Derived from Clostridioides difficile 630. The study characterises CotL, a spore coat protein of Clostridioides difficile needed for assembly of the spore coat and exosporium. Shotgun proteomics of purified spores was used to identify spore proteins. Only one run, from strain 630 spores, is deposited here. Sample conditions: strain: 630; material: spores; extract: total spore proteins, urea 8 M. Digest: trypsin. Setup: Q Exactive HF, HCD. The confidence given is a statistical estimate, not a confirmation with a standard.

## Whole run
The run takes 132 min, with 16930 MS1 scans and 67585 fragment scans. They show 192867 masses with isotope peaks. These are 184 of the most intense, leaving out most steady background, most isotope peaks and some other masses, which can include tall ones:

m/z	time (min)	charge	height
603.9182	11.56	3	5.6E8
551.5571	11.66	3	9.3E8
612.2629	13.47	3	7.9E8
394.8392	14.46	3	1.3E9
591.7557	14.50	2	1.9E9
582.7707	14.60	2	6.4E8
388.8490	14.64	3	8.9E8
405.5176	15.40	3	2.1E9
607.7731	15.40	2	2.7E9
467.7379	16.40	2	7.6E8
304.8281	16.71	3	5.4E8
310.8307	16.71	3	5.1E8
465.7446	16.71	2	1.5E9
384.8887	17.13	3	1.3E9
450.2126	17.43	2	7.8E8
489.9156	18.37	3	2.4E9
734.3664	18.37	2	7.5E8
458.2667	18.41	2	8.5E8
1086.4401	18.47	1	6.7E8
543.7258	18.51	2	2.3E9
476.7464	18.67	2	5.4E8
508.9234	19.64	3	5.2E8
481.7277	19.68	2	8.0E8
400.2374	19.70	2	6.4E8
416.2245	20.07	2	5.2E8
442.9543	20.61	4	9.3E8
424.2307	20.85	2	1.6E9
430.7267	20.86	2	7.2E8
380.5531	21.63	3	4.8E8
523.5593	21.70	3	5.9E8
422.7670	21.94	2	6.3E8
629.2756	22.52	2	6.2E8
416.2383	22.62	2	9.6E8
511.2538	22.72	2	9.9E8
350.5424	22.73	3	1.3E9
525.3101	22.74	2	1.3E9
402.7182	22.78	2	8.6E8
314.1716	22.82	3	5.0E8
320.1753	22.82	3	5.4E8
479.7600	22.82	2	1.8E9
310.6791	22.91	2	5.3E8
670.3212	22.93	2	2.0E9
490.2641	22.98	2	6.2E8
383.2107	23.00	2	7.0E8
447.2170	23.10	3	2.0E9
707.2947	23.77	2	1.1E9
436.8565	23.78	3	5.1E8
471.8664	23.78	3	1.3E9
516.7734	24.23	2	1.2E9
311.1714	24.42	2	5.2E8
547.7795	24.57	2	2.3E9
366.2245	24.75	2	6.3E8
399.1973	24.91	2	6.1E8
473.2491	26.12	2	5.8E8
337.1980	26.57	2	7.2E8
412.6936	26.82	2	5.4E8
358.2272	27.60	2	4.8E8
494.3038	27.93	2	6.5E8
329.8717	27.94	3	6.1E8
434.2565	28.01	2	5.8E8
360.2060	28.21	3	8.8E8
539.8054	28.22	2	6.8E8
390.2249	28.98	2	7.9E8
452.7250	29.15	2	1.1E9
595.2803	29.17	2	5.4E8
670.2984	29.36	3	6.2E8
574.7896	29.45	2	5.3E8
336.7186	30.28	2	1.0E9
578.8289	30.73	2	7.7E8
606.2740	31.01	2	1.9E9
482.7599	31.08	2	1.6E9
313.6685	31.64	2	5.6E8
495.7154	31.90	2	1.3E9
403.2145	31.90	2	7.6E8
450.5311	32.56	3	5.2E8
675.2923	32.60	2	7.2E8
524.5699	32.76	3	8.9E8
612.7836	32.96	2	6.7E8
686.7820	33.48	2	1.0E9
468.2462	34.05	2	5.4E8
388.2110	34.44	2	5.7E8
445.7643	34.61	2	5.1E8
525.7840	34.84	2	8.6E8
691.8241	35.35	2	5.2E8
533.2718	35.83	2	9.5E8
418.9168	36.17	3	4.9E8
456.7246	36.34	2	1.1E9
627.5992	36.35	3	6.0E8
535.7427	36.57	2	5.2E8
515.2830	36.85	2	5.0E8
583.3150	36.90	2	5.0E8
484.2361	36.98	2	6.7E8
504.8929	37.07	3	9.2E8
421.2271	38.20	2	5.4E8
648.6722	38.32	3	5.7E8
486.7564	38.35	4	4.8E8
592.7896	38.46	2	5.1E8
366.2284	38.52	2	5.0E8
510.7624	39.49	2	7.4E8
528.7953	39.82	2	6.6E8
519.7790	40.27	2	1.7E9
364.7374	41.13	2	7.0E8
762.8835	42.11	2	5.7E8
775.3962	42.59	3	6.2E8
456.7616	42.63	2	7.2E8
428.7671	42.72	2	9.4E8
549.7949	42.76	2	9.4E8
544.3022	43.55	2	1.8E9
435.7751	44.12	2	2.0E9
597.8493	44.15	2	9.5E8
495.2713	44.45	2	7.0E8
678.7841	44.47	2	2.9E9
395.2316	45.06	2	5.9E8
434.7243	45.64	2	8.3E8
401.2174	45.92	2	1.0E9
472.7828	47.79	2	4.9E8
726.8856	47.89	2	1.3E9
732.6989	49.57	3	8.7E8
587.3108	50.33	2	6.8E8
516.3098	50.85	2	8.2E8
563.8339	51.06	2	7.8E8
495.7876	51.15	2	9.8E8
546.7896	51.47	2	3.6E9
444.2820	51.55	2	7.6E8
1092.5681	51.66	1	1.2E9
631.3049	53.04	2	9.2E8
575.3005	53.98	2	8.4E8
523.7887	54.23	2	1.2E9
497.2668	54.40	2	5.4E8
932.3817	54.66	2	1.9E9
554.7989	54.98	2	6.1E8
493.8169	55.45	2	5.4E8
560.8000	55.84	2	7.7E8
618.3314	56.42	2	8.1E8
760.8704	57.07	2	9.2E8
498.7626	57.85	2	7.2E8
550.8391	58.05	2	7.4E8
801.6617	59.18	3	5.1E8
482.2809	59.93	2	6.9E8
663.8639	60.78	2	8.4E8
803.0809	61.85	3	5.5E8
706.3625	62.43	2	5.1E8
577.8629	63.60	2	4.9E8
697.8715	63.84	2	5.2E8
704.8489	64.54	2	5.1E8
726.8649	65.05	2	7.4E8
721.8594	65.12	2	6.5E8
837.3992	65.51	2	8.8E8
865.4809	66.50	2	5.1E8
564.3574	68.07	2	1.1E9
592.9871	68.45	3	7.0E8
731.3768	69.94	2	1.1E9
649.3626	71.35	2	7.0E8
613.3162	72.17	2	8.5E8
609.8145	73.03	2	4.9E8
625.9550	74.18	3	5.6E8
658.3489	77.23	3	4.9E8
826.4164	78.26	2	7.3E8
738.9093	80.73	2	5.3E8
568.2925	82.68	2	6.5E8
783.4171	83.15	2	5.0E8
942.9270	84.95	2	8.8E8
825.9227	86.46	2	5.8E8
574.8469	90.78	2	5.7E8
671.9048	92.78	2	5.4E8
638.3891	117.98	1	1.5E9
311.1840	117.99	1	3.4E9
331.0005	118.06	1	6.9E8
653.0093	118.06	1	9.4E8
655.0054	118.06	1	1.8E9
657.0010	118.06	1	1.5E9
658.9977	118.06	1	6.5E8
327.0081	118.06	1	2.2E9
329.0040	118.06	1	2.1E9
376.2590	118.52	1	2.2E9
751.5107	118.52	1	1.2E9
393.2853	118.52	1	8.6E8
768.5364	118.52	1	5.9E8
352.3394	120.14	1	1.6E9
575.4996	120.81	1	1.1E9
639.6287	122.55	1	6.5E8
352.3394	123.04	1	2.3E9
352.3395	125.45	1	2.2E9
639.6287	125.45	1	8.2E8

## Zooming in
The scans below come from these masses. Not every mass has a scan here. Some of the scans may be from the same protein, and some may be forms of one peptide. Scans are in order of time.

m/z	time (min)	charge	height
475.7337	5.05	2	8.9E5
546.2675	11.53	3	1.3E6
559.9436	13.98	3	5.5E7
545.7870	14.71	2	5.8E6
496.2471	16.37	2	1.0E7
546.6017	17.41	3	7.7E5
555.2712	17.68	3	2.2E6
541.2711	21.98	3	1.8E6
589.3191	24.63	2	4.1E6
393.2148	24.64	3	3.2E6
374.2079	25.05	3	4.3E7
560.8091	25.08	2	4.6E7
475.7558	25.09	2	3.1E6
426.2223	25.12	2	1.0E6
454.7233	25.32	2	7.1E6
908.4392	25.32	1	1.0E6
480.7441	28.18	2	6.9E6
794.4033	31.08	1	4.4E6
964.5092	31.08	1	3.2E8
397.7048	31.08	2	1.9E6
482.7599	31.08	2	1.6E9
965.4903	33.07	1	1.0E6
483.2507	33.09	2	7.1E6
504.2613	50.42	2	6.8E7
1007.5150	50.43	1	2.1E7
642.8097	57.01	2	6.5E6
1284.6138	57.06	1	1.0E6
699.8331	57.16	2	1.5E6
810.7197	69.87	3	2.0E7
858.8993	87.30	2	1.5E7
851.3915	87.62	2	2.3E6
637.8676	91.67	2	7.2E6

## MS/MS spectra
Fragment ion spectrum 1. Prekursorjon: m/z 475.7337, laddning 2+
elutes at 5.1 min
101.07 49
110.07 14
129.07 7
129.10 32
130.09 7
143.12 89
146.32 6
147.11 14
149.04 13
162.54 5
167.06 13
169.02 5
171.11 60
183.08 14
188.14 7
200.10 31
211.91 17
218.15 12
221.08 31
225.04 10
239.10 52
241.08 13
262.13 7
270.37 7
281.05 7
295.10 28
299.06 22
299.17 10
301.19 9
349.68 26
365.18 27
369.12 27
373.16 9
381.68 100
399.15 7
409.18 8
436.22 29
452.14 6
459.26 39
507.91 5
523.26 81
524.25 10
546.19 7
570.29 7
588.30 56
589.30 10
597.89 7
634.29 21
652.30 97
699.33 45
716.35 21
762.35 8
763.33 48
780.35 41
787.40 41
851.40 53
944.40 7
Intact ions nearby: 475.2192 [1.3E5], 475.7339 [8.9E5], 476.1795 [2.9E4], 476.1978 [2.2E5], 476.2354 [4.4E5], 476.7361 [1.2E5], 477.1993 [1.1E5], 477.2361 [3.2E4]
Marked peaks: 147.11 -> y1; 218.15 -> y2; 365.18 -> y3; 436.22 -> y4; 523.26 -> y5; 262.13 -> y5++; 652.30 -> y6; 780.35 -> y7; 851.40 -> y8; 171.11 -> b2; 299.17 -> b3; 129.10 -> y1-H2O; 130.09 -> y1-NH3; 301.19 -> y3-CH4SO; 459.26 -> y5-CH4SO; 588.30 -> y6-CH4SO; 634.29 -> y6-H2O; 762.35 -> y7-H2O; 763.33 -> y7-NH3; 381.68 -> y7-H2O++; 787.40 -> y8-CH4SO; 143.12 -> a2; 200.10 -> int. AQ; 101.07 -> Imm-Q
Rank 1: VAQESAM(+15.99)AK (confidence 99%)

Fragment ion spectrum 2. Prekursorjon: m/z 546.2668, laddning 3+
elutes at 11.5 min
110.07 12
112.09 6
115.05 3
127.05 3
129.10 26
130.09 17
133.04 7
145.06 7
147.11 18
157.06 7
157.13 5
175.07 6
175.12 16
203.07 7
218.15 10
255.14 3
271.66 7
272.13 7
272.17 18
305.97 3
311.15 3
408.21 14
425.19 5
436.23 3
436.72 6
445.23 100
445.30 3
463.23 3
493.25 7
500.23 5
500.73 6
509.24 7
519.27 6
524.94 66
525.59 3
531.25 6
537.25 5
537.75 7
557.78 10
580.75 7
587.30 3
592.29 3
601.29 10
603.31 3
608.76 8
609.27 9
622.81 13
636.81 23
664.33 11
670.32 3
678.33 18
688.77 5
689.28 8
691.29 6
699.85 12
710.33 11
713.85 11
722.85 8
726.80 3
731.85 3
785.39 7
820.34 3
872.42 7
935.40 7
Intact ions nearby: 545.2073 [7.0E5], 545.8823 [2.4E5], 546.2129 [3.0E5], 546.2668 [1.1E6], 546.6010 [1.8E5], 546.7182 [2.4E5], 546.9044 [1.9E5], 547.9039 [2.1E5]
Relative to scan 1, the neutral mass is about 686.33 Da heavier. The peaks in common include scan 1's y1, y2 and y4.
Marked peaks: 147.11 -> y1; 218.15 -> y2; 436.23 -> y4; 272.13 -> b2; 493.25 -> b9++; 557.78 -> b10++; 601.29 -> b11++; 636.81 -> b12++; 710.33 -> b13++; 129.10 -> y1-H2O; 130.09 -> y1-NH3; 731.85 -> y14-H2O++; 670.32 -> b6-NH3; 592.29 -> b11-H2O++; 524.94 -> precursor-CH4SO+++; 112.09 -> Imm-R-NH3
Rank 1: RDAGMRVAQESAM(+15.99)AK (confidence 99%)

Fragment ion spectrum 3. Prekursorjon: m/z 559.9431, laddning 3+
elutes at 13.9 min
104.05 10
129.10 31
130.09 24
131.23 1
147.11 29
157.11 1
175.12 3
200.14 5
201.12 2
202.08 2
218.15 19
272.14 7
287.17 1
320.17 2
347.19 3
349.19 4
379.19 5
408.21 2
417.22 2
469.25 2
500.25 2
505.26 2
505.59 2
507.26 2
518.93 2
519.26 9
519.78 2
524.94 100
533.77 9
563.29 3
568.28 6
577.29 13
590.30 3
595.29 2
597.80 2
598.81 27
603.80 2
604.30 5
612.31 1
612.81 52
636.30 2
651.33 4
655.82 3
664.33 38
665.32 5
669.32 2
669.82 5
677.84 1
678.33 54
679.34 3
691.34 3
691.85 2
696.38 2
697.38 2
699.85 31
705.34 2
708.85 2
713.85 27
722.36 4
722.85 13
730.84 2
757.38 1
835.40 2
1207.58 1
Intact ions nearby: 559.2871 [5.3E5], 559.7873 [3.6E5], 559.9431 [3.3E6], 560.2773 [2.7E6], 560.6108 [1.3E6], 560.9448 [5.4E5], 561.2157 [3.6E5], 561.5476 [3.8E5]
Against scan 2, this peptide measures about 41.03 Da heavier. Recurring here: that scan's b2, y1 and y2. Moved by the same mass, divided by the ion's charge: that scan's b13++ to 730.84.
Marked peaks: 147.11 -> y1; 218.15 -> y2; 349.19 -> y3; 507.26 -> y5; 636.30 -> y6; 835.40 -> y8; 272.14 -> b2; 665.32 -> b12++; 730.84 -> b13++; 129.10 -> y1-H2O; 130.09 -> y1-NH3; 200.14 -> y2-H2O; 201.12 -> y2-NH3; 577.29 -> b10-H2O++; 104.05 -> Imm-M
Rank 1: RDAGM(+57.02)RVAQESAMAK (confidence 60%); (+57.02)-RDAGMRVAQESAMAK (confidence 10%)
Too few site-determining ions to place the modification firmly.

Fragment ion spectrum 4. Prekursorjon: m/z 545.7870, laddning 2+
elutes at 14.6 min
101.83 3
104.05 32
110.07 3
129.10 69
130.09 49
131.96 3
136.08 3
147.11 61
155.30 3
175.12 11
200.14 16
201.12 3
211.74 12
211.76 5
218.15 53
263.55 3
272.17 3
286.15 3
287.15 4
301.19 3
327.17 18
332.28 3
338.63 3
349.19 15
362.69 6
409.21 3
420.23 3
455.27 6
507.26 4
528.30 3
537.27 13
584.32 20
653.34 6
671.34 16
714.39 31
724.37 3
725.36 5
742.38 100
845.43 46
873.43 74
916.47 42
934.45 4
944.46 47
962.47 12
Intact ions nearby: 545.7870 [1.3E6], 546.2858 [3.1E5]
Marked peaks: 147.11 -> y1; 218.15 -> y2; 349.19 -> y3; 420.23 -> y4; 507.26 -> y5; 934.45 -> y9; 455.27 -> b4; 584.32 -> b5; 671.34 -> b6; 742.38 -> b7; 873.43 -> b8; 944.46 -> b9; 129.10 -> y1-H2O; 130.09 -> y1-NH3; 200.14 -> y2-H2O; 201.12 -> y2-NH3; 916.47 -> y9-H2O; 653.34 -> b6-H2O; 327.17 -> b6-H2O++; 724.37 -> b7-H2O; 725.36 -> b7-NH3; 362.69 -> b7-H2O++; 714.39 -> a7; 845.43 -> a8; 537.27 -> precursor-NH3++; 104.05 -> Imm-M
Rank 1: RVAQESAMAK (confidence 99%)

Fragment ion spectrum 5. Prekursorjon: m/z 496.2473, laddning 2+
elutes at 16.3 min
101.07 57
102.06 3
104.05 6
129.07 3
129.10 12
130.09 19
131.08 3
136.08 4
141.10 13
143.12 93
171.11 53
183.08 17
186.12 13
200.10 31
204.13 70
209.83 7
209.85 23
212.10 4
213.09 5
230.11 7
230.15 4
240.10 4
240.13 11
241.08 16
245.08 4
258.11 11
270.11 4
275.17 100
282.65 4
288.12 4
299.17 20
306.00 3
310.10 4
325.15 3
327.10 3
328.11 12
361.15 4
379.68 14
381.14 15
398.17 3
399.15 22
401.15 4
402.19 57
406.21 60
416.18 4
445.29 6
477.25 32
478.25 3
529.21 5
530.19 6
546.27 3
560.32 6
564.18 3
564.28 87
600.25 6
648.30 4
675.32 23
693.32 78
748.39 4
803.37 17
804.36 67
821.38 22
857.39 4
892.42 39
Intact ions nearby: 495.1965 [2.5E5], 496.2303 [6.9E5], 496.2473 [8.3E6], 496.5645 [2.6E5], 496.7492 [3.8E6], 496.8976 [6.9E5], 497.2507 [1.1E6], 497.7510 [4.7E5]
Marked peaks: no assignments
Rank 1: not identified

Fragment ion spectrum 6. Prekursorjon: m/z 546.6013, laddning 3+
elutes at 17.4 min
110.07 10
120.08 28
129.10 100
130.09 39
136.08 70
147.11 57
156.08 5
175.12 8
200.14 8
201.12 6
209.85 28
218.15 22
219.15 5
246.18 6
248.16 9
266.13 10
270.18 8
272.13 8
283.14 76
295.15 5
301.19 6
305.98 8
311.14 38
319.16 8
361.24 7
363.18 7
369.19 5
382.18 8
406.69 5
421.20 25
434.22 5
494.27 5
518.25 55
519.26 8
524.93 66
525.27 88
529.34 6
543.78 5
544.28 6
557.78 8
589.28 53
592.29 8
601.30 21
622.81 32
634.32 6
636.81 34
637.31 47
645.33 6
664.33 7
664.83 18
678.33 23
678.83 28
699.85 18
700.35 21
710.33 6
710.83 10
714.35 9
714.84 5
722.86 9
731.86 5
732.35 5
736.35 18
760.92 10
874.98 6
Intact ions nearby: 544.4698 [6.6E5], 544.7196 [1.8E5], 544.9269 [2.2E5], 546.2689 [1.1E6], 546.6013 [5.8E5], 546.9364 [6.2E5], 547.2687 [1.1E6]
Marked peaks: 147.11 -> y1; 218.15 -> y2; 272.13 -> b2; 266.13 -> b5++; 557.78 -> b10++; 601.30 -> b11++; 636.81 -> b12++; 710.33 -> b13++; 129.10 -> y1-H2O; 130.09 -> y1-NH3; 200.14 -> y2-H2O; 201.12 -> y2-NH3; 301.19 -> y3-CH4SO; 382.18 -> b4-H2O; 592.29 -> b11-H2O++; 524.93 -> precursor-CH4SO+++; 525.27 -> precursor-CH4SO+++ isotope; 637.31 -> b12++ isotope; 710.83 -> b13++ isotope
Rank 1: RDAGMRVAQESAM(+15.99)AK picked at isotope +1 (confidence 99%)

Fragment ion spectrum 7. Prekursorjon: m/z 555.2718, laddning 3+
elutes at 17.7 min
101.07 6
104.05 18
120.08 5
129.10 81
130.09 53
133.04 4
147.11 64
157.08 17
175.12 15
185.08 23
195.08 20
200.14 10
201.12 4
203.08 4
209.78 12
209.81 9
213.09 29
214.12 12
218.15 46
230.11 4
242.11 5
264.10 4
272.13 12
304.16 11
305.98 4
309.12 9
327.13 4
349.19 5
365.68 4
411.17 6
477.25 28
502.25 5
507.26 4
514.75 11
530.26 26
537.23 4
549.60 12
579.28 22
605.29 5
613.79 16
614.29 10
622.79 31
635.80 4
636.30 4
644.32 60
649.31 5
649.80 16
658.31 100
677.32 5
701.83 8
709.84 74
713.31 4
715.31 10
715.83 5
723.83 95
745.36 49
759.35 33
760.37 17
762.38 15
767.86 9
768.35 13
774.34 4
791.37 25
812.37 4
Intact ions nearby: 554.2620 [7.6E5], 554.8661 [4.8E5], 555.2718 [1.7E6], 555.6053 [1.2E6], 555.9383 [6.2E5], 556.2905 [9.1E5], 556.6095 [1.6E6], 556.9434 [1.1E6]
Marked peaks: no assignments
Rank 1: no peptide assigned

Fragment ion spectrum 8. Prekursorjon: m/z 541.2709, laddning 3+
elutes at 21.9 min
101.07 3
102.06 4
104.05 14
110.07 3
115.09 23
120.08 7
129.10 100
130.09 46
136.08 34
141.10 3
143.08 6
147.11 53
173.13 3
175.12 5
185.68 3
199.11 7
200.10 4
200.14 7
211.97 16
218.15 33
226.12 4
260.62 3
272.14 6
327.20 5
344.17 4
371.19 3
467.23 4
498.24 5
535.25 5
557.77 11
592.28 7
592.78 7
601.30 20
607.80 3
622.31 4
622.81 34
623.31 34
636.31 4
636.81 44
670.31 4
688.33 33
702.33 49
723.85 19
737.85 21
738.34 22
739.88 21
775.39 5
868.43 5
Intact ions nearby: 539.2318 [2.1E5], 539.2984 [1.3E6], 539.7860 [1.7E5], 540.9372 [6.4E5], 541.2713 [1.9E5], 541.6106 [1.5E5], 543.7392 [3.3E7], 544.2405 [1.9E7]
Marked peaks: 147.11 -> y1; 218.15 -> y2; 636.31 -> y6; 272.14 -> b2; 344.17 -> b6++; 557.77 -> b10++; 601.30 -> b11++; 636.81 -> b12++; 702.33 -> b13++; 737.85 -> b14++; 129.10 -> y1-H2O; 130.09 -> y1-NH3; 200.14 -> y2-H2O; 723.85 -> y14-H2O++; 670.31 -> b6-NH3; 592.28 -> b11-H2O++; 592.78 -> b11-NH3++; 535.25 -> precursor-NH3+++; 200.10 -> int. AQ; 101.07 -> Imm-Q; 102.06 -> Imm-E; 104.05 -> Imm-M
Rank 1: RDAGMRVAQESAMAK picked at isotope +1 (confidence 99%)

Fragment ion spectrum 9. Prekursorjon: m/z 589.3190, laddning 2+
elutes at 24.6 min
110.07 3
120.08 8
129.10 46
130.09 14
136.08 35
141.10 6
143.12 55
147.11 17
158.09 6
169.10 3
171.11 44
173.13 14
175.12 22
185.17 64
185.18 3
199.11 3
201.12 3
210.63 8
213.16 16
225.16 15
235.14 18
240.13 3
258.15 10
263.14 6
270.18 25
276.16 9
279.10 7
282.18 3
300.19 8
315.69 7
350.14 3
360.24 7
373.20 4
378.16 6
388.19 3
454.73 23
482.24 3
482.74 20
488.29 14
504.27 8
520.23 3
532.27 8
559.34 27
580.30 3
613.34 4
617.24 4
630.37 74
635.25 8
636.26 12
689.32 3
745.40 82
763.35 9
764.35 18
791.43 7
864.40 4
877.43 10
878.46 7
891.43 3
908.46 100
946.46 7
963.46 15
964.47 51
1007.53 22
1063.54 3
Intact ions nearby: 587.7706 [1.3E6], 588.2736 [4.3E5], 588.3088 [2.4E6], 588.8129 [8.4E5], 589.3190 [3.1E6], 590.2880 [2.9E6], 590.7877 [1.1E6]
Marked peaks: 175.12 -> y1; 360.24 -> y2; 488.29 -> y3; 559.34 -> y4; 630.37 -> y5; 315.69 -> y5++; 745.40 -> y6; 373.20 -> y6++; 908.46 -> y7; 454.73 -> y7++; 1007.53 -> y8; 504.27 -> y8++; 171.11 -> b2; 270.18 -> b3; 158.09 -> y1-NH3; 613.34 -> y5-NH3; 891.43 -> y7-NH3; 143.12 -> a2; 185.17 -> int. LV-CO; 213.16 -> int. LV; 235.14 -> int. VY-CO; 263.14 -> int. VY; 279.10 -> int. YD; 350.14 -> int. YDA; 378.16 -> int. VYD; 136.08 -> Imm-Y
Rank 1: GLVYDAAQK(+57.02)R (confidence 90%)

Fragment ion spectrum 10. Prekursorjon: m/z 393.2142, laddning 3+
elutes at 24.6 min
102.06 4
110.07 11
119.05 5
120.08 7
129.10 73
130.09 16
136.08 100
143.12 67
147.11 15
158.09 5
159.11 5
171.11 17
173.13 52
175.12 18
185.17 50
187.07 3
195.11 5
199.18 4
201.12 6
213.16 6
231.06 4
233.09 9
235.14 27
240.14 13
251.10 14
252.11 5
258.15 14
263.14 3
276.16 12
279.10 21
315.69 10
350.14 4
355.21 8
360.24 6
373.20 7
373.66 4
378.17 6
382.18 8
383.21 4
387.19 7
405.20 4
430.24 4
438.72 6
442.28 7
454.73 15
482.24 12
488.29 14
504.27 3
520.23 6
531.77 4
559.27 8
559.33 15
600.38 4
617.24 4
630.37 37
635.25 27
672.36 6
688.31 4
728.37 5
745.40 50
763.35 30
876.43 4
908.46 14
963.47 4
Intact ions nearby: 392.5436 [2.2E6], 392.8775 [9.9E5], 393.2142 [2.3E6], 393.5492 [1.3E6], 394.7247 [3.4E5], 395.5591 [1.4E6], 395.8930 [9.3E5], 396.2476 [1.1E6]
Same neutral mass as scan 9, at another charge and at about the same time. Recurring here: that scan's y4, y5, y5++, y6, y6++, y7, y7++ and y8++.
Marked peaks: 175.12 -> y1; 360.24 -> y2; 488.29 -> y3; 559.33 -> y4; 630.37 -> y5; 315.69 -> y5++; 745.40 -> y6; 373.20 -> y6++; 908.46 -> y7; 454.73 -> y7++; 504.27 -> y8++; 171.11 -> b2; 158.09 -> y1-NH3; 728.37 -> y6-NH3; 143.12 -> a2; 185.17 -> int. LV-CO; 187.07 -> int. DA; 213.16 -> int. LV; 235.14 -> int. VY-CO; 251.10 -> int. YD-CO; 263.14 -> int. VY; 279.10 -> int. YD; 350.14 -> int. YDA; 378.17 -> int. VYD; 136.08 -> Imm-Y
Rank 1: GLVYDAAQK(+57.02)R (confidence 90%)

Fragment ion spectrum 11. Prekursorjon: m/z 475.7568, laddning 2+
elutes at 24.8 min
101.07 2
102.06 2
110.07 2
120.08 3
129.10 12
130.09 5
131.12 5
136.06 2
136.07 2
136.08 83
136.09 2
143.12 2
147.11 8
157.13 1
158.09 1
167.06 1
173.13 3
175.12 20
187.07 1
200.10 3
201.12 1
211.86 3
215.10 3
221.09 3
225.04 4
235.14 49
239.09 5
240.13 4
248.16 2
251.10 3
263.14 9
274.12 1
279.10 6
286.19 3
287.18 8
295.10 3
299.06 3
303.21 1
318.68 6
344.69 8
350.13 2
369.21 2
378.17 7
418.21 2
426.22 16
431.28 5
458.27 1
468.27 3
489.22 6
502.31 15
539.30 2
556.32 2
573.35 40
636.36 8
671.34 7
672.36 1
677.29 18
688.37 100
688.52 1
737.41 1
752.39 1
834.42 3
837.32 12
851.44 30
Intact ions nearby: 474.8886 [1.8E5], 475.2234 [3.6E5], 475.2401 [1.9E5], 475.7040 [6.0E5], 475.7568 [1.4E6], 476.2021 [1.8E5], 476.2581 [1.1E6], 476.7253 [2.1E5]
Marked peaks: 175.12 -> y1; 303.21 -> y2; 431.28 -> y3; 502.31 -> y4; 573.35 -> y5; 287.18 -> y5++; 688.37 -> y6; 344.69 -> y6++; 851.44 -> y7; 426.22 -> y7++; 263.14 -> b2; 378.17 -> b3; 158.09 -> y1-NH3; 286.19 -> y2-NH3; 556.32 -> y5-NH3; 671.34 -> y6-NH3; 235.14 -> a2; 187.07 -> int. DA; 200.10 -> int. AQ; 251.10 -> int. YD-CO; 279.10 -> int. YD; 350.13 -> int. YDA; 101.07 -> Imm-Q; 136.08 -> Imm-Y
Rank 1: VYDAAQKR (confidence 99%)

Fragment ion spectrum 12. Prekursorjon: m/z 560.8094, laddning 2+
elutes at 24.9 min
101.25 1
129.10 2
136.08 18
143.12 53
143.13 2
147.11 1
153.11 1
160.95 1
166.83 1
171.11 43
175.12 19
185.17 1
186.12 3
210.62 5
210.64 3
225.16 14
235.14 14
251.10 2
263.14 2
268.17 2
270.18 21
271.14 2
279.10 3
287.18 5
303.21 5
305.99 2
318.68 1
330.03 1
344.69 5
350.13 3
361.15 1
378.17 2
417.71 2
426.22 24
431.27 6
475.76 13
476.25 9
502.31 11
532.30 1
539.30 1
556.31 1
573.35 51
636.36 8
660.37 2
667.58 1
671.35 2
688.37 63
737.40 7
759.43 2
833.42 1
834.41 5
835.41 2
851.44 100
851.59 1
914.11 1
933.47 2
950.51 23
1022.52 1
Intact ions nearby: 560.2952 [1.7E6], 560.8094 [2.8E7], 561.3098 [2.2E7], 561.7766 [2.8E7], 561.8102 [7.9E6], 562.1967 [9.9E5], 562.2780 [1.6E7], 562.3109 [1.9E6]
Compared with scan 10, this peptide measures about 57.02 Da lighter. Shared peaks include that scan's b2 and y1. Moved by the same mass, divided by the ion's charge: that scan's y2 to 303.21, y3 to 431.27, y4 to 502.31, y5 to 573.35, y5++ to 287.18.
Marked peaks: 175.12 -> y1; 303.21 -> y2; 431.27 -> y3; 502.31 -> y4; 573.35 -> y5; 287.18 -> y5++; 688.37 -> y6; 344.69 -> y6++; 851.44 -> y7; 426.22 -> y7++; 950.51 -> y8; 475.76 -> y8++; 532.30 -> y9++; 171.11 -> b2; 270.18 -> b3; 671.35 -> y6-NH3; 834.41 -> y7-NH3; 417.71 -> y7-NH3++; 933.47 -> y8-NH3; 143.12 -> a2; 235.14 -> int. VY-CO; 251.10 -> int. YD-CO; 263.14 -> int. VY; 271.14 -> int. AAQ; 279.10 -> int. YD; 350.13 -> int. YDA; 378.17 -> int. VYD; 136.08 -> Imm-Y
Rank 1: GLVYDAAQKR (confidence 99%)

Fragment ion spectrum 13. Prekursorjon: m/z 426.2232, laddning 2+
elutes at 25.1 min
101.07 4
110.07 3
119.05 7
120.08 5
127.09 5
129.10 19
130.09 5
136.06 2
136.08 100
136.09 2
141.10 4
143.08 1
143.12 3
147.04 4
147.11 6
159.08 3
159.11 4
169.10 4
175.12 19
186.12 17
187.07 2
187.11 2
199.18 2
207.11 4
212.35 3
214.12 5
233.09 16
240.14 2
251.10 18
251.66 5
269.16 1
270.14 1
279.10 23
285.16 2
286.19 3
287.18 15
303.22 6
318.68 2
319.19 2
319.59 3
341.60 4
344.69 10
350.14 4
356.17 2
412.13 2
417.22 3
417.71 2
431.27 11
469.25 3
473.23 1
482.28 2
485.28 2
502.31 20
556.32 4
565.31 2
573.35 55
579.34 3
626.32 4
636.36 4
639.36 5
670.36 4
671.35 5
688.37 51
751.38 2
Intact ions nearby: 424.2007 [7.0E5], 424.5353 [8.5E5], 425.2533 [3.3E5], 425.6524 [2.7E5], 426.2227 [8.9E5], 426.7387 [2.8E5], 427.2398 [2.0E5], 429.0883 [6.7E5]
Against scan 11, the neutral mass is about 99.07 Da lighter. The two peak together, so the shorter may have broken off the longer in the ion source. Recurring here: scan 11's y1, y2, y3, y4, y5, y5++, y6 and y6++. Moved by the same mass: that scan's b3 to 279.10 (b2 here).
Marked peaks: 175.12 -> y1; 303.22 -> y2; 431.27 -> y3; 502.31 -> y4; 251.66 -> y4++; 573.35 -> y5; 287.18 -> y5++; 688.37 -> y6; 344.69 -> y6++; 279.10 -> b2; 350.14 -> b3; 286.19 -> y2-NH3; 485.28 -> y4-NH3; 556.32 -> y5-NH3; 670.36 -> y6-H2O; 671.35 -> y6-NH3; 251.10 -> a2; 417.22 -> precursor-H2O++; 417.71 -> precursor-NH3++; 143.08 -> int. AA; 159.08 -> int. DA-CO; 187.07 -> int. DA; 101.07 -> Imm-Q; 136.08 -> Imm-Y
Rank 1: YDAAQKR (confidence 99%)

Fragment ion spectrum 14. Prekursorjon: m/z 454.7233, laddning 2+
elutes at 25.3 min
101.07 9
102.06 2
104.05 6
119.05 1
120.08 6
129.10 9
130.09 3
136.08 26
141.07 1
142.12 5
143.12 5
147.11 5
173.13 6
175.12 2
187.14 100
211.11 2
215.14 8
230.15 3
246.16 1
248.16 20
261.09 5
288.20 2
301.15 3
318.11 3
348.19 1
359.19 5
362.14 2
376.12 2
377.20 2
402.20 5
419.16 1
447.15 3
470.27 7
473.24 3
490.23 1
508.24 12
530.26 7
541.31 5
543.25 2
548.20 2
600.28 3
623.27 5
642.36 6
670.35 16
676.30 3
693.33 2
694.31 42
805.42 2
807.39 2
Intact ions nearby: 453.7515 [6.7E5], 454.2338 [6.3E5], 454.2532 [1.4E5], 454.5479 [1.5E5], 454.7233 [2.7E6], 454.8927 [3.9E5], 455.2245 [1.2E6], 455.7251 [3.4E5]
Marked peaks: 147.11 -> y1; 248.16 -> y2; 377.20 -> y3; 508.24 -> y4; 623.27 -> y5; 694.31 -> y6; 807.39 -> y7; 215.14 -> b2; 129.10 -> y1-H2O; 130.09 -> y1-NH3; 230.15 -> y2-H2O; 359.19 -> y3-H2O; 490.23 -> y4-H2O; 676.30 -> y6-H2O; 187.14 -> a2; 261.09 -> int. ME; 318.11 -> int. ADM; 362.14 -> int. MET; 376.12 -> int. DME; 447.15 -> int. ADME; 102.06 -> Imm-E; 104.05 -> Imm-M
Rank 1: TIADMETK (confidence 99%)

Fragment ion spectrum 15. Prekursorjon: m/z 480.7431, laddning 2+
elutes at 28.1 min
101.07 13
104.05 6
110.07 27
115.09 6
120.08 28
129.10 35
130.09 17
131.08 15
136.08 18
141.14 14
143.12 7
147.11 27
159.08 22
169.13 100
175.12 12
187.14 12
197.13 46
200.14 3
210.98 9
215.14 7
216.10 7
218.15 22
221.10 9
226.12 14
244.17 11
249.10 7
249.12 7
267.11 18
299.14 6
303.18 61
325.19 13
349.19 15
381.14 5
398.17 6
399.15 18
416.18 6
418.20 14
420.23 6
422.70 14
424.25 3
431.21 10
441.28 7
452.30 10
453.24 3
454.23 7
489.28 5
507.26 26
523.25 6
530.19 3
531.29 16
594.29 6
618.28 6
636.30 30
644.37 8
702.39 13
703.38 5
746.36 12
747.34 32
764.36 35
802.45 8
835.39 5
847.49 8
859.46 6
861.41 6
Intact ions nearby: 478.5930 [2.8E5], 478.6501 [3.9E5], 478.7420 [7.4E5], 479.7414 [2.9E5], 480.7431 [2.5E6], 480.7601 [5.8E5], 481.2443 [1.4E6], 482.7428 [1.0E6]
Compared with scan 4, the neutral mass is about 130.09 Da lighter. The peaks in common include scan 4's y1, y2, y3, y4 and y5. Moved by the same mass: scan 4's b4 to 325.19 (b3 here), b5 to 454.23 (b4 here).
Marked peaks: 147.11 -> y1; 218.15 -> y2; 349.19 -> y3; 420.23 -> y4; 507.26 -> y5; 636.30 -> y6; 764.36 -> y7; 835.39 -> y8; 418.20 -> y8++; 197.13 -> b2; 325.19 -> b3; 454.23 -> b4; 129.10 -> y1-H2O; 130.09 -> y1-NH3; 200.14 -> y2-H2O; 746.36 -> y7-H2O; 747.34 -> y7-NH3; 523.25 -> b5-H2O; 594.29 -> b6-H2O; 169.13 -> a2; 131.08 -> int. SA-CO; 159.08 -> int. SA; 416.18 -> int. AQES; 101.07 -> Imm-Q; 104.05 -> Imm-M
Rank 1: (+26.02)-VAQESAMAK (confidence 85%)

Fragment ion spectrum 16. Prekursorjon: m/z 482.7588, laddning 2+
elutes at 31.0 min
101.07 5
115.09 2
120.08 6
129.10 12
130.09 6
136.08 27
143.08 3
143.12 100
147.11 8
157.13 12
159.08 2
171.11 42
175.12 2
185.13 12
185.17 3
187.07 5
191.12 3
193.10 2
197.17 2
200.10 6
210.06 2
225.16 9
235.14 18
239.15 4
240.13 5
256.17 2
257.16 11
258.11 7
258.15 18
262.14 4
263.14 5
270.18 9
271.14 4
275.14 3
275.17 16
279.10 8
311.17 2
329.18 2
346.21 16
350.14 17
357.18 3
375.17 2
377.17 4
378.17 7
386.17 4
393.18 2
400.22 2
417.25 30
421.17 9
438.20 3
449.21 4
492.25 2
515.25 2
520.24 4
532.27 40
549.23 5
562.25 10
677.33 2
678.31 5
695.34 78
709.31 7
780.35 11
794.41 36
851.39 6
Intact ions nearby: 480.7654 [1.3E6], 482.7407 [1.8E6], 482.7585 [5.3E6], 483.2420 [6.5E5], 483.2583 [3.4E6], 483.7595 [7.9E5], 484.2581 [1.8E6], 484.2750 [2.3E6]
Compared with scan 12, the neutral mass is about 156.10 Da lighter. Shared peaks include scan 12's b2 and b3. Moved by the same mass: scan 12's y2 to 147.11 (y1 here), y3 to 275.17 (y2 here), y4 to 346.21 (y3 here), y5 to 417.25 (y4 here), y6 to 532.27 (y5 here).
Marked peaks: 147.11 -> y1; 275.17 -> y2; 346.21 -> y3; 417.25 -> y4; 532.27 -> y5; 695.34 -> y6; 794.41 -> y7; 171.11 -> b2; 270.18 -> b3; 129.10 -> y1-H2O; 130.09 -> y1-NH3; 257.16 -> y2-H2O; 258.15 -> y2-NH3; 329.18 -> y3-NH3; 400.22 -> y4-NH3; 515.25 -> y5-NH3; 677.33 -> y6-H2O; 678.31 -> y6-NH3; 143.12 -> a2; 115.09 -> int. AA-CO; 143.08 -> int. AA; 159.08 -> int. DA-CO; 187.07 -> int. DA; 200.10 -> int. AQ; 235.14 -> int. VY-CO; 258.11 -> int. DAA; 263.14 -> int. VY; 271.14 -> int. AAQ; 279.10 -> int. YD; 350.14 -> int. YDA; 378.17 -> int. VYD; 386.17 -> int. DAAQ; 421.17 -> int. YDAA; 449.21 -> int. VYDA; 101.07 -> Imm-Q; 136.08 -> Imm-Y
Rank 1: GLVYDAAQK (confidence 99%)

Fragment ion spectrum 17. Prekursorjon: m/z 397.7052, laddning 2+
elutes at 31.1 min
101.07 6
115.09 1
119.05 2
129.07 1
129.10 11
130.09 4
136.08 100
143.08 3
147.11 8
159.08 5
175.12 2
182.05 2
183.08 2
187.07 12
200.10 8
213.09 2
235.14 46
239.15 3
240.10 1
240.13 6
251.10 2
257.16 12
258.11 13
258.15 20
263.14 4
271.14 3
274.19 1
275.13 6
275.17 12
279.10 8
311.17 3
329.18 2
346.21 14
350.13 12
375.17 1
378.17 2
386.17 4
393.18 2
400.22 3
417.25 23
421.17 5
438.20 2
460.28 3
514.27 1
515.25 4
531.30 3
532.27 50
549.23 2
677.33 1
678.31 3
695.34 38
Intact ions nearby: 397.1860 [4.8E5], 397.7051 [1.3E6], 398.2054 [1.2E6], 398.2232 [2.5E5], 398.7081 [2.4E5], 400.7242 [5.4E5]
Against scan 11, the neutral mass is about 156.10 Da lighter. The peaks in common include that scan's b2 and b3. Moved by the same mass: scan 11's y2 to 147.11 (y1 here), y3 to 275.17 (y2 here), y4 to 346.21 (y3 here), y5 to 417.25 (y4 here), y6 to 532.27 (y5 here).
Marked peaks: 147.11 -> y1; 275.17 -> y2; 346.21 -> y3; 417.25 -> y4; 532.27 -> y5; 695.34 -> y6; 263.14 -> b2; 378.17 -> b3; 129.10 -> y1-H2O; 130.09 -> y1-NH3; 257.16 -> y2-H2O; 258.15 -> y2-NH3; 329.18 -> y3-NH3; 400.22 -> y4-NH3; 514.27 -> y5-H2O; 515.25 -> y5-NH3; 677.33 -> y6-H2O; 678.31 -> y6-NH3; 235.14 -> a2; 115.09 -> int. AA-CO; 143.08 -> int. AA; 159.08 -> int. DA-CO; 187.07 -> int. DA; 200.10 -> int. AQ; 251.10 -> int. YD-CO; 258.11 -> int. DAA; 271.14 -> int. AAQ; 279.10 -> int. YD; 350.13 -> int. YDA; 386.17 -> int. DAAQ; 421.17 -> int. YDAA; 101.07 -> Imm-Q; 136.08 -> Imm-Y
Rank 1: VYDAAQK (confidence 99%)

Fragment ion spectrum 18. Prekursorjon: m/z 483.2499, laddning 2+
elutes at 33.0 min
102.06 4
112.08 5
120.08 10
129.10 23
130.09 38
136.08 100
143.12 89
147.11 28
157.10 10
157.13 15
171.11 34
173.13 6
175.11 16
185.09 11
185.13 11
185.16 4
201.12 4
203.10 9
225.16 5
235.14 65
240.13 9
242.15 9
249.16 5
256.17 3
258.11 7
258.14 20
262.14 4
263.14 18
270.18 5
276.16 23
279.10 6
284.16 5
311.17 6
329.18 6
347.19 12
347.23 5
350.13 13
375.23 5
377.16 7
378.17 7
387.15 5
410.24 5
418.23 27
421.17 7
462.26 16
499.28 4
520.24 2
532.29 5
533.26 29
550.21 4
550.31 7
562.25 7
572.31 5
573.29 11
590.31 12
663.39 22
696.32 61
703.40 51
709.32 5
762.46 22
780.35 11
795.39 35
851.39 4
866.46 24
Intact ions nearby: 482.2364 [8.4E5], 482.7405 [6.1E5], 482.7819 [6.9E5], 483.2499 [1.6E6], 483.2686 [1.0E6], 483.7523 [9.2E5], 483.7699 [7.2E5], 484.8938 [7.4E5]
Against scan 16, the neutral mass is about 0.98 Da heavier. Shared peaks include scan 16's b2, b3 and y1. Moved by the same mass: scan 16's y2 to 276.16, y3 to 347.19, y4 to 418.23, y5 to 533.26, y6 to 696.32.
Marked peaks: 147.11 -> y1; 276.16 -> y2; 347.19 -> y3; 418.23 -> y4; 533.26 -> y5; 696.32 -> y6; 795.39 -> y7; 171.11 -> b2; 270.18 -> b3; 129.10 -> y1-H2O; 130.09 -> y1-NH3; 258.14 -> y2-H2O; 329.18 -> y3-H2O; 143.12 -> a2; 235.14 -> int. VY-CO; 258.11 -> int. DAA; 263.14 -> int. VY; 279.10 -> int. YD; 350.13 -> int. YDA; 378.17 -> int. VYD; 387.15 -> int. DAAQ(+0.98); 136.08 -> Imm-Y
Rank 1: GLVYDAAQ(+0.98)K (confidence 99%)

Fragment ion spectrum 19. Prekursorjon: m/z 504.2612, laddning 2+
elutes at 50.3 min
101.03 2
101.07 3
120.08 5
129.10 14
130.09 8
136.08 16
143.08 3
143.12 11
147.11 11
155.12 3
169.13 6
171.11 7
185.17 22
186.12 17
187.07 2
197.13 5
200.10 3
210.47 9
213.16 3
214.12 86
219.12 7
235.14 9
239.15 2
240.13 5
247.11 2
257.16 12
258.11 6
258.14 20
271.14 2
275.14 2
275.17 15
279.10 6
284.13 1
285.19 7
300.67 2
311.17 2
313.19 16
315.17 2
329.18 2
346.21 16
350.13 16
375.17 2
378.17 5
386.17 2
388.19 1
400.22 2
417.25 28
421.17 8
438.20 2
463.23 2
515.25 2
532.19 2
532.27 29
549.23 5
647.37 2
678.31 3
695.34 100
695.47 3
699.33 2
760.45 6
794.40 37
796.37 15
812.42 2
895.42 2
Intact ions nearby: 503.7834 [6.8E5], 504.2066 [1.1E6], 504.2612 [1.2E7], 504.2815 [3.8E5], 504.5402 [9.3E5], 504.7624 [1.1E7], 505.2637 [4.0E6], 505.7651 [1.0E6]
Against scan 16, this peptide measures about 43.00 Da heavier. Recurring here: that scan's y1, y2, y3, y4, y5, y6 and y7. Moved by the same mass: that scan's b2 to 214.12, b3 to 313.19.
Marked peaks: 147.11 -> y1; 275.17 -> y2; 346.21 -> y3; 417.25 -> y4; 532.27 -> y5; 695.34 -> y6; 794.40 -> y7; 101.03 -> b1; 214.12 -> b2; 313.19 -> b3; 129.10 -> y1-H2O; 130.09 -> y1-NH3; 257.16 -> y2-H2O; 258.14 -> y2-NH3; 329.18 -> y3-NH3; 400.22 -> y4-NH3; 515.25 -> y5-NH3; 678.31 -> y6-NH3; 186.12 -> a2; 285.19 -> a3; 143.08 -> int. AA; 185.17 -> int. LV-CO; 187.07 -> int. DA; 200.10 -> int. AQ; 213.16 -> int. LV; 258.11 -> int. DAA; 271.14 -> int. AAQ; 279.10 -> int. YD; 350.13 -> int. YDA; 378.17 -> int. VYD; 386.17 -> int. DAAQ; 421.17 -> int. YDAA; 101.07 -> Imm-Q; 136.08 -> Imm-Y
Rank 1: (+43.01)-GLVYDAAQK (confidence 90%)

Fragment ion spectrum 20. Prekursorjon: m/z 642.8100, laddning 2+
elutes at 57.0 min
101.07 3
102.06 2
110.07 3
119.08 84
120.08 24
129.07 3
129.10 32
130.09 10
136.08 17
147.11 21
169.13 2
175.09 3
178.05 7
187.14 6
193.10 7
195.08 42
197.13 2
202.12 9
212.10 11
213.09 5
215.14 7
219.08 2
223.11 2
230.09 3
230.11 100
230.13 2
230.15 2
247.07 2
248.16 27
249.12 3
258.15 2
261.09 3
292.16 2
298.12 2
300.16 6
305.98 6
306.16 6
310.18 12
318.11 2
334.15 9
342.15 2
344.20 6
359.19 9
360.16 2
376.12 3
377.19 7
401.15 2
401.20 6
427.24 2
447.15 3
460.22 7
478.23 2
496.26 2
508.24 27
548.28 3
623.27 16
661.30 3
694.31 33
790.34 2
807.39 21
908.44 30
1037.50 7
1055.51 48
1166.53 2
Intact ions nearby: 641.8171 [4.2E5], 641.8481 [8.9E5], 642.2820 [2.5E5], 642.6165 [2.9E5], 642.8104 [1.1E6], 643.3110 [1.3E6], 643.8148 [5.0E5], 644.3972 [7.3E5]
Compared with scan 14, this peptide measures about 376.17 Da heavier. The peaks in common include scan 14's y1, y2, y4, y5, y6 and y7.
Marked peaks: 147.11 -> y1; 248.16 -> y2; 508.24 -> y4; 623.27 -> y5; 694.31 -> y6; 807.39 -> y7; 908.44 -> y8; 1055.51 -> y9; 230.11 -> b2; 478.23 -> b4; 129.10 -> y1-H2O; 130.09 -> y1-NH3; 230.15 -> y2-H2O; 359.19 -> y3-H2O; 1037.50 -> y9-H2O; 212.10 -> b2-H2O; 213.09 -> b2-NH3; 360.16 -> b3-NH3; 460.22 -> b4-H2O; 202.12 -> a2; 187.14 -> int. TI-CO; 197.13 -> int. TI-H2O; 215.14 -> int. TI; 219.08 -> int. DM-CO; 247.07 -> int. DM; 249.12 -> int. FT; 261.09 -> int. ME; 300.16 -> int. IAD; 318.11 -> int. ADM; 376.12 -> int. DME; 401.20 -> int. TIAD; 447.15 -> int. ADME; 101.07 -> Imm-Q; 102.06 -> Imm-E; 120.08 -> Imm-F
Rank 1: TQFTIADMETK (confidence 99%)

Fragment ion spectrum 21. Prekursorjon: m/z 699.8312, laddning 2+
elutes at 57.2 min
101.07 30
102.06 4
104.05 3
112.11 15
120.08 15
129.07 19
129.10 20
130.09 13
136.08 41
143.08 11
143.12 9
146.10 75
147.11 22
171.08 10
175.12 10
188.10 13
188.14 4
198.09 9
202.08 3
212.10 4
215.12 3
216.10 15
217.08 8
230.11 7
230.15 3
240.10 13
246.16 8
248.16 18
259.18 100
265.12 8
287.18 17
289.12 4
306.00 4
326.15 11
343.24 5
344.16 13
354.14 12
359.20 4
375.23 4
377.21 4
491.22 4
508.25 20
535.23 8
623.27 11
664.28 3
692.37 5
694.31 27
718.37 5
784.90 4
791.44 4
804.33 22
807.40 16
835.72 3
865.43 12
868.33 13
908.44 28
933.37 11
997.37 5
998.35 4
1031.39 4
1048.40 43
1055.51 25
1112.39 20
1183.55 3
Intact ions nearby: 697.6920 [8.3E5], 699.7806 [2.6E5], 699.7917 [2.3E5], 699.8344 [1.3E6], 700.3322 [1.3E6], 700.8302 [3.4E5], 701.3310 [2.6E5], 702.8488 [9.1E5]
Against scan 20, the neutral mass is about 114.04 Da heavier. The peaks in common include that scan's y1, y2, y4, y5, y6, y7, y8 and y9. Shifted by that mass: scan 20's b2 to 344.16 (b3 here).
Marked peaks: 147.11 -> y1; 248.16 -> y2; 377.21 -> y3; 508.25 -> y4; 623.27 -> y5; 694.31 -> y6; 807.40 -> y7; 908.44 -> y8; 1055.51 -> y9; 1183.55 -> y10; 216.10 -> b2; 344.16 -> b3; 491.22 -> b4; 129.10 -> y1-H2O; 130.09 -> y1-NH3; 230.15 -> y2-H2O; 359.20 -> y3-H2O; 198.09 -> b2-H2O; 326.15 -> b3-H2O; 188.10 -> a2; 101.07 -> Imm-Q; 102.06 -> Imm-E; 104.05 -> Imm-M; 120.08 -> Imm-F
Rank 1: NTQFTIADMETK (confidence 99%)

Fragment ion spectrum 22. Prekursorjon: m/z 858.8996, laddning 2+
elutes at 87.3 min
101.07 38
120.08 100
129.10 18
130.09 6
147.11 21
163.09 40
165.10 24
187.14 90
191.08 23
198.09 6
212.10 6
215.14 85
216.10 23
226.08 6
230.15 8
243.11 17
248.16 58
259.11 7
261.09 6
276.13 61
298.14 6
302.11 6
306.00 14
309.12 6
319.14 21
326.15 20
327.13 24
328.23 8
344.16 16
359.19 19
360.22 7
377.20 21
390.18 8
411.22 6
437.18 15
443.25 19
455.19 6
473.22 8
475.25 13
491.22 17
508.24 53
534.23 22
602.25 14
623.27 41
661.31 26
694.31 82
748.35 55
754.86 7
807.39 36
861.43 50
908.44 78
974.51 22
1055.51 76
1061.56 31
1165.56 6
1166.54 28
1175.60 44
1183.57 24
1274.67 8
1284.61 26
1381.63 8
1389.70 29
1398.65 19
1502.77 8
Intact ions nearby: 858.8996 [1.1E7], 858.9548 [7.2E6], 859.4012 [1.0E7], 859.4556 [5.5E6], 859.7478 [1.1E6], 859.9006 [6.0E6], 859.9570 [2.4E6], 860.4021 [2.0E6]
Relative to scan 21, this peptide measures about 318.14 Da heavier. Shared peaks include scan 21's y3, y4, y5, y6, y7, y8, y9 and y10. Moved by the same mass: that scan's b2 to 534.23 (b4 here).
Marked peaks: 147.11 -> y1; 248.16 -> y2; 377.20 -> y3; 508.24 -> y4; 623.27 -> y5; 694.31 -> y6; 807.39 -> y7; 908.44 -> y8; 1055.51 -> y9; 1183.57 -> y10; 1284.61 -> y11; 1398.65 -> y12; 191.08 -> b1; 319.14 -> b2; 534.23 -> b4; 129.10 -> y1-H2O; 130.09 -> y1-NH3; 230.15 -> y2-H2O; 359.19 -> y3-H2O; 1165.56 -> y10-H2O; 1166.54 -> y10-NH3; 1381.63 -> y12-NH3; 754.86 -> y13-H2O++; 302.11 -> b2-NH3; 163.09 -> a1; 187.14 -> int. TI-CO; 198.09 -> int. NT-H2O; 215.14 -> int. TI; 216.10 -> int. NT; 243.11 -> int. QN; 261.09 -> int. ME; 276.13 -> int. QF; 326.15 -> int. QNT-H2O; 344.16 -> int. QNT; 491.22 -> int. NTQF; 101.07 -> Imm-Q; 120.08 -> Imm-F
Rank 1: (+43.01)-FQNTQFTIADMETK (confidence 85%)

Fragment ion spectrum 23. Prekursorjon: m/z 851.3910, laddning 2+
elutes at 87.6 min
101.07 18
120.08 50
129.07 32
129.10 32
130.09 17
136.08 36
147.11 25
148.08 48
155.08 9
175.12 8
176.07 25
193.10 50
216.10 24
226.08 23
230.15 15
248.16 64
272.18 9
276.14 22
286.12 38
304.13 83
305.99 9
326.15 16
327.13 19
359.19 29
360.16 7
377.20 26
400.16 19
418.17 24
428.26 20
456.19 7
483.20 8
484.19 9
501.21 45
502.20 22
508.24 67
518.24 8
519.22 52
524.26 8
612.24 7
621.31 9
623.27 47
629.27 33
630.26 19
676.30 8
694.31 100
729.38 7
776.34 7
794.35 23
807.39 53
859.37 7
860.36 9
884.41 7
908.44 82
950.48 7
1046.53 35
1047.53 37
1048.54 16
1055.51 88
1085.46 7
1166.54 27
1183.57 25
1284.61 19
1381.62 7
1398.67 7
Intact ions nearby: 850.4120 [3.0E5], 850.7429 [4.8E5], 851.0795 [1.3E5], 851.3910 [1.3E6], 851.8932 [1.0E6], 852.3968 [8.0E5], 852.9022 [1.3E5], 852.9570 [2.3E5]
Relative to scan 22, the neutral mass is about 15.02 Da lighter. Shared peaks include scan 22's y5, y6, y7, y8, y9, y10, y11 and y12. Moved by the same mass: that scan's b1 to 176.07, b2 to 304.13, b4 to 519.22.
Marked peaks: 147.11 -> y1; 248.16 -> y2; 377.20 -> y3; 508.24 -> y4; 623.27 -> y5; 694.31 -> y6; 807.39 -> y7; 908.44 -> y8; 1055.51 -> y9; 1183.57 -> y10; 1284.61 -> y11; 1398.67 -> y12; 176.07 -> b1; 304.13 -> b2; 418.17 -> b3; 519.22 -> b4; 794.35 -> b6; 129.10 -> y1-H2O; 130.09 -> y1-NH3; 230.15 -> y2-H2O; 359.19 -> y3-H2O; 676.30 -> y6-H2O; 1166.54 -> y10-NH3; 1381.62 -> y12-NH3; 286.12 -> b2-H2O; 400.16 -> b3-H2O; 501.21 -> b4-H2O; 502.20 -> b4-NH3; 629.27 -> b5-H2O; 630.26 -> b5-NH3; 776.34 -> b6-H2O; 148.08 -> a1; 276.14 -> a2; 216.10 -> int. NT; 101.07 -> Imm-Q; 120.08 -> Imm-F
Rank 1: (+27.99)-FQNTQFTIADMETK (confidence 85%)

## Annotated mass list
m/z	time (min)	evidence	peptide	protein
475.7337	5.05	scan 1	VAQESAM(+15.99)AK	acdB
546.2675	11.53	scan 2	RDAGMRVAQESAM(+15.99)AK	acdB
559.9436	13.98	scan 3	RDAGM(+57.02)RVAQESAMAK (uncertain)	acdB, if the peptide is right
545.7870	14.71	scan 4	RVAQESAMAK	acdB
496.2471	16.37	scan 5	unlabelled	-
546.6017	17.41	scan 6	RDAGMRVAQESAM(+15.99)AK picked at isotope +1	acdB
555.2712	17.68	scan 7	unlabelled	-
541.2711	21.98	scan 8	RDAGMRVAQESAMAK picked at isotope +1	acdB
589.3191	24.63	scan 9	GLVYDAAQK(+57.02)R	acdB
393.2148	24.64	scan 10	GLVYDAAQK(+57.02)R	acdB
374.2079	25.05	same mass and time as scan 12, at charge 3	GLVYDAAQKR	acdB
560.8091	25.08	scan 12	GLVYDAAQKR	acdB
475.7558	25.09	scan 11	VYDAAQKR	acdB
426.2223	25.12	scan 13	YDAAQKR	acdB
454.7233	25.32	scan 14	TIADMETK	acdB
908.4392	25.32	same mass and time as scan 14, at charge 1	TIADMETK	acdB
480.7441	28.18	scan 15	(+26.02)-VAQESAMAK	acdB
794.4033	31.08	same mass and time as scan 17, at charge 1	VYDAAQK	acdB
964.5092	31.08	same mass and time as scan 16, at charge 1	GLVYDAAQK	acdB
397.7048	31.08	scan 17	VYDAAQK	acdB
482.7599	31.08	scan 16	GLVYDAAQK	acdB
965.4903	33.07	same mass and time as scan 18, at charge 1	GLVYDAAQ(+0.98)K	acdB
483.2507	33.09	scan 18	GLVYDAAQ(+0.98)K	acdB
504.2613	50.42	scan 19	(+43.01)-GLVYDAAQK	acdB
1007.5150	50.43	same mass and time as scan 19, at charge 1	(+43.01)-GLVYDAAQK	acdB
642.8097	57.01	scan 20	TQFTIADMETK	acdB
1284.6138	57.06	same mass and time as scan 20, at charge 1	TQFTIADMETK	acdB
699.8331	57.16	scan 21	NTQFTIADMETK	acdB
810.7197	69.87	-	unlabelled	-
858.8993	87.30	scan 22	(+43.01)-FQNTQFTIADMETK	acdB
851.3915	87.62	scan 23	(+27.99)-FQNTQFTIADMETK	acdB
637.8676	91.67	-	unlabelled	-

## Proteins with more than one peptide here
- Scans 1, 2, 4, 6, 8, 9, 10, 11, 12, 13, 14, 15, 16, 17, 18, 19, 20, 21, 22 and 23: 12 peptides of Acyl-CoA dehydrogenase, short-chain specific (acdB, Q188I5). These scans cover residues 276-289 and 295-318 of its 377 residues. Scan 3 may belong here too.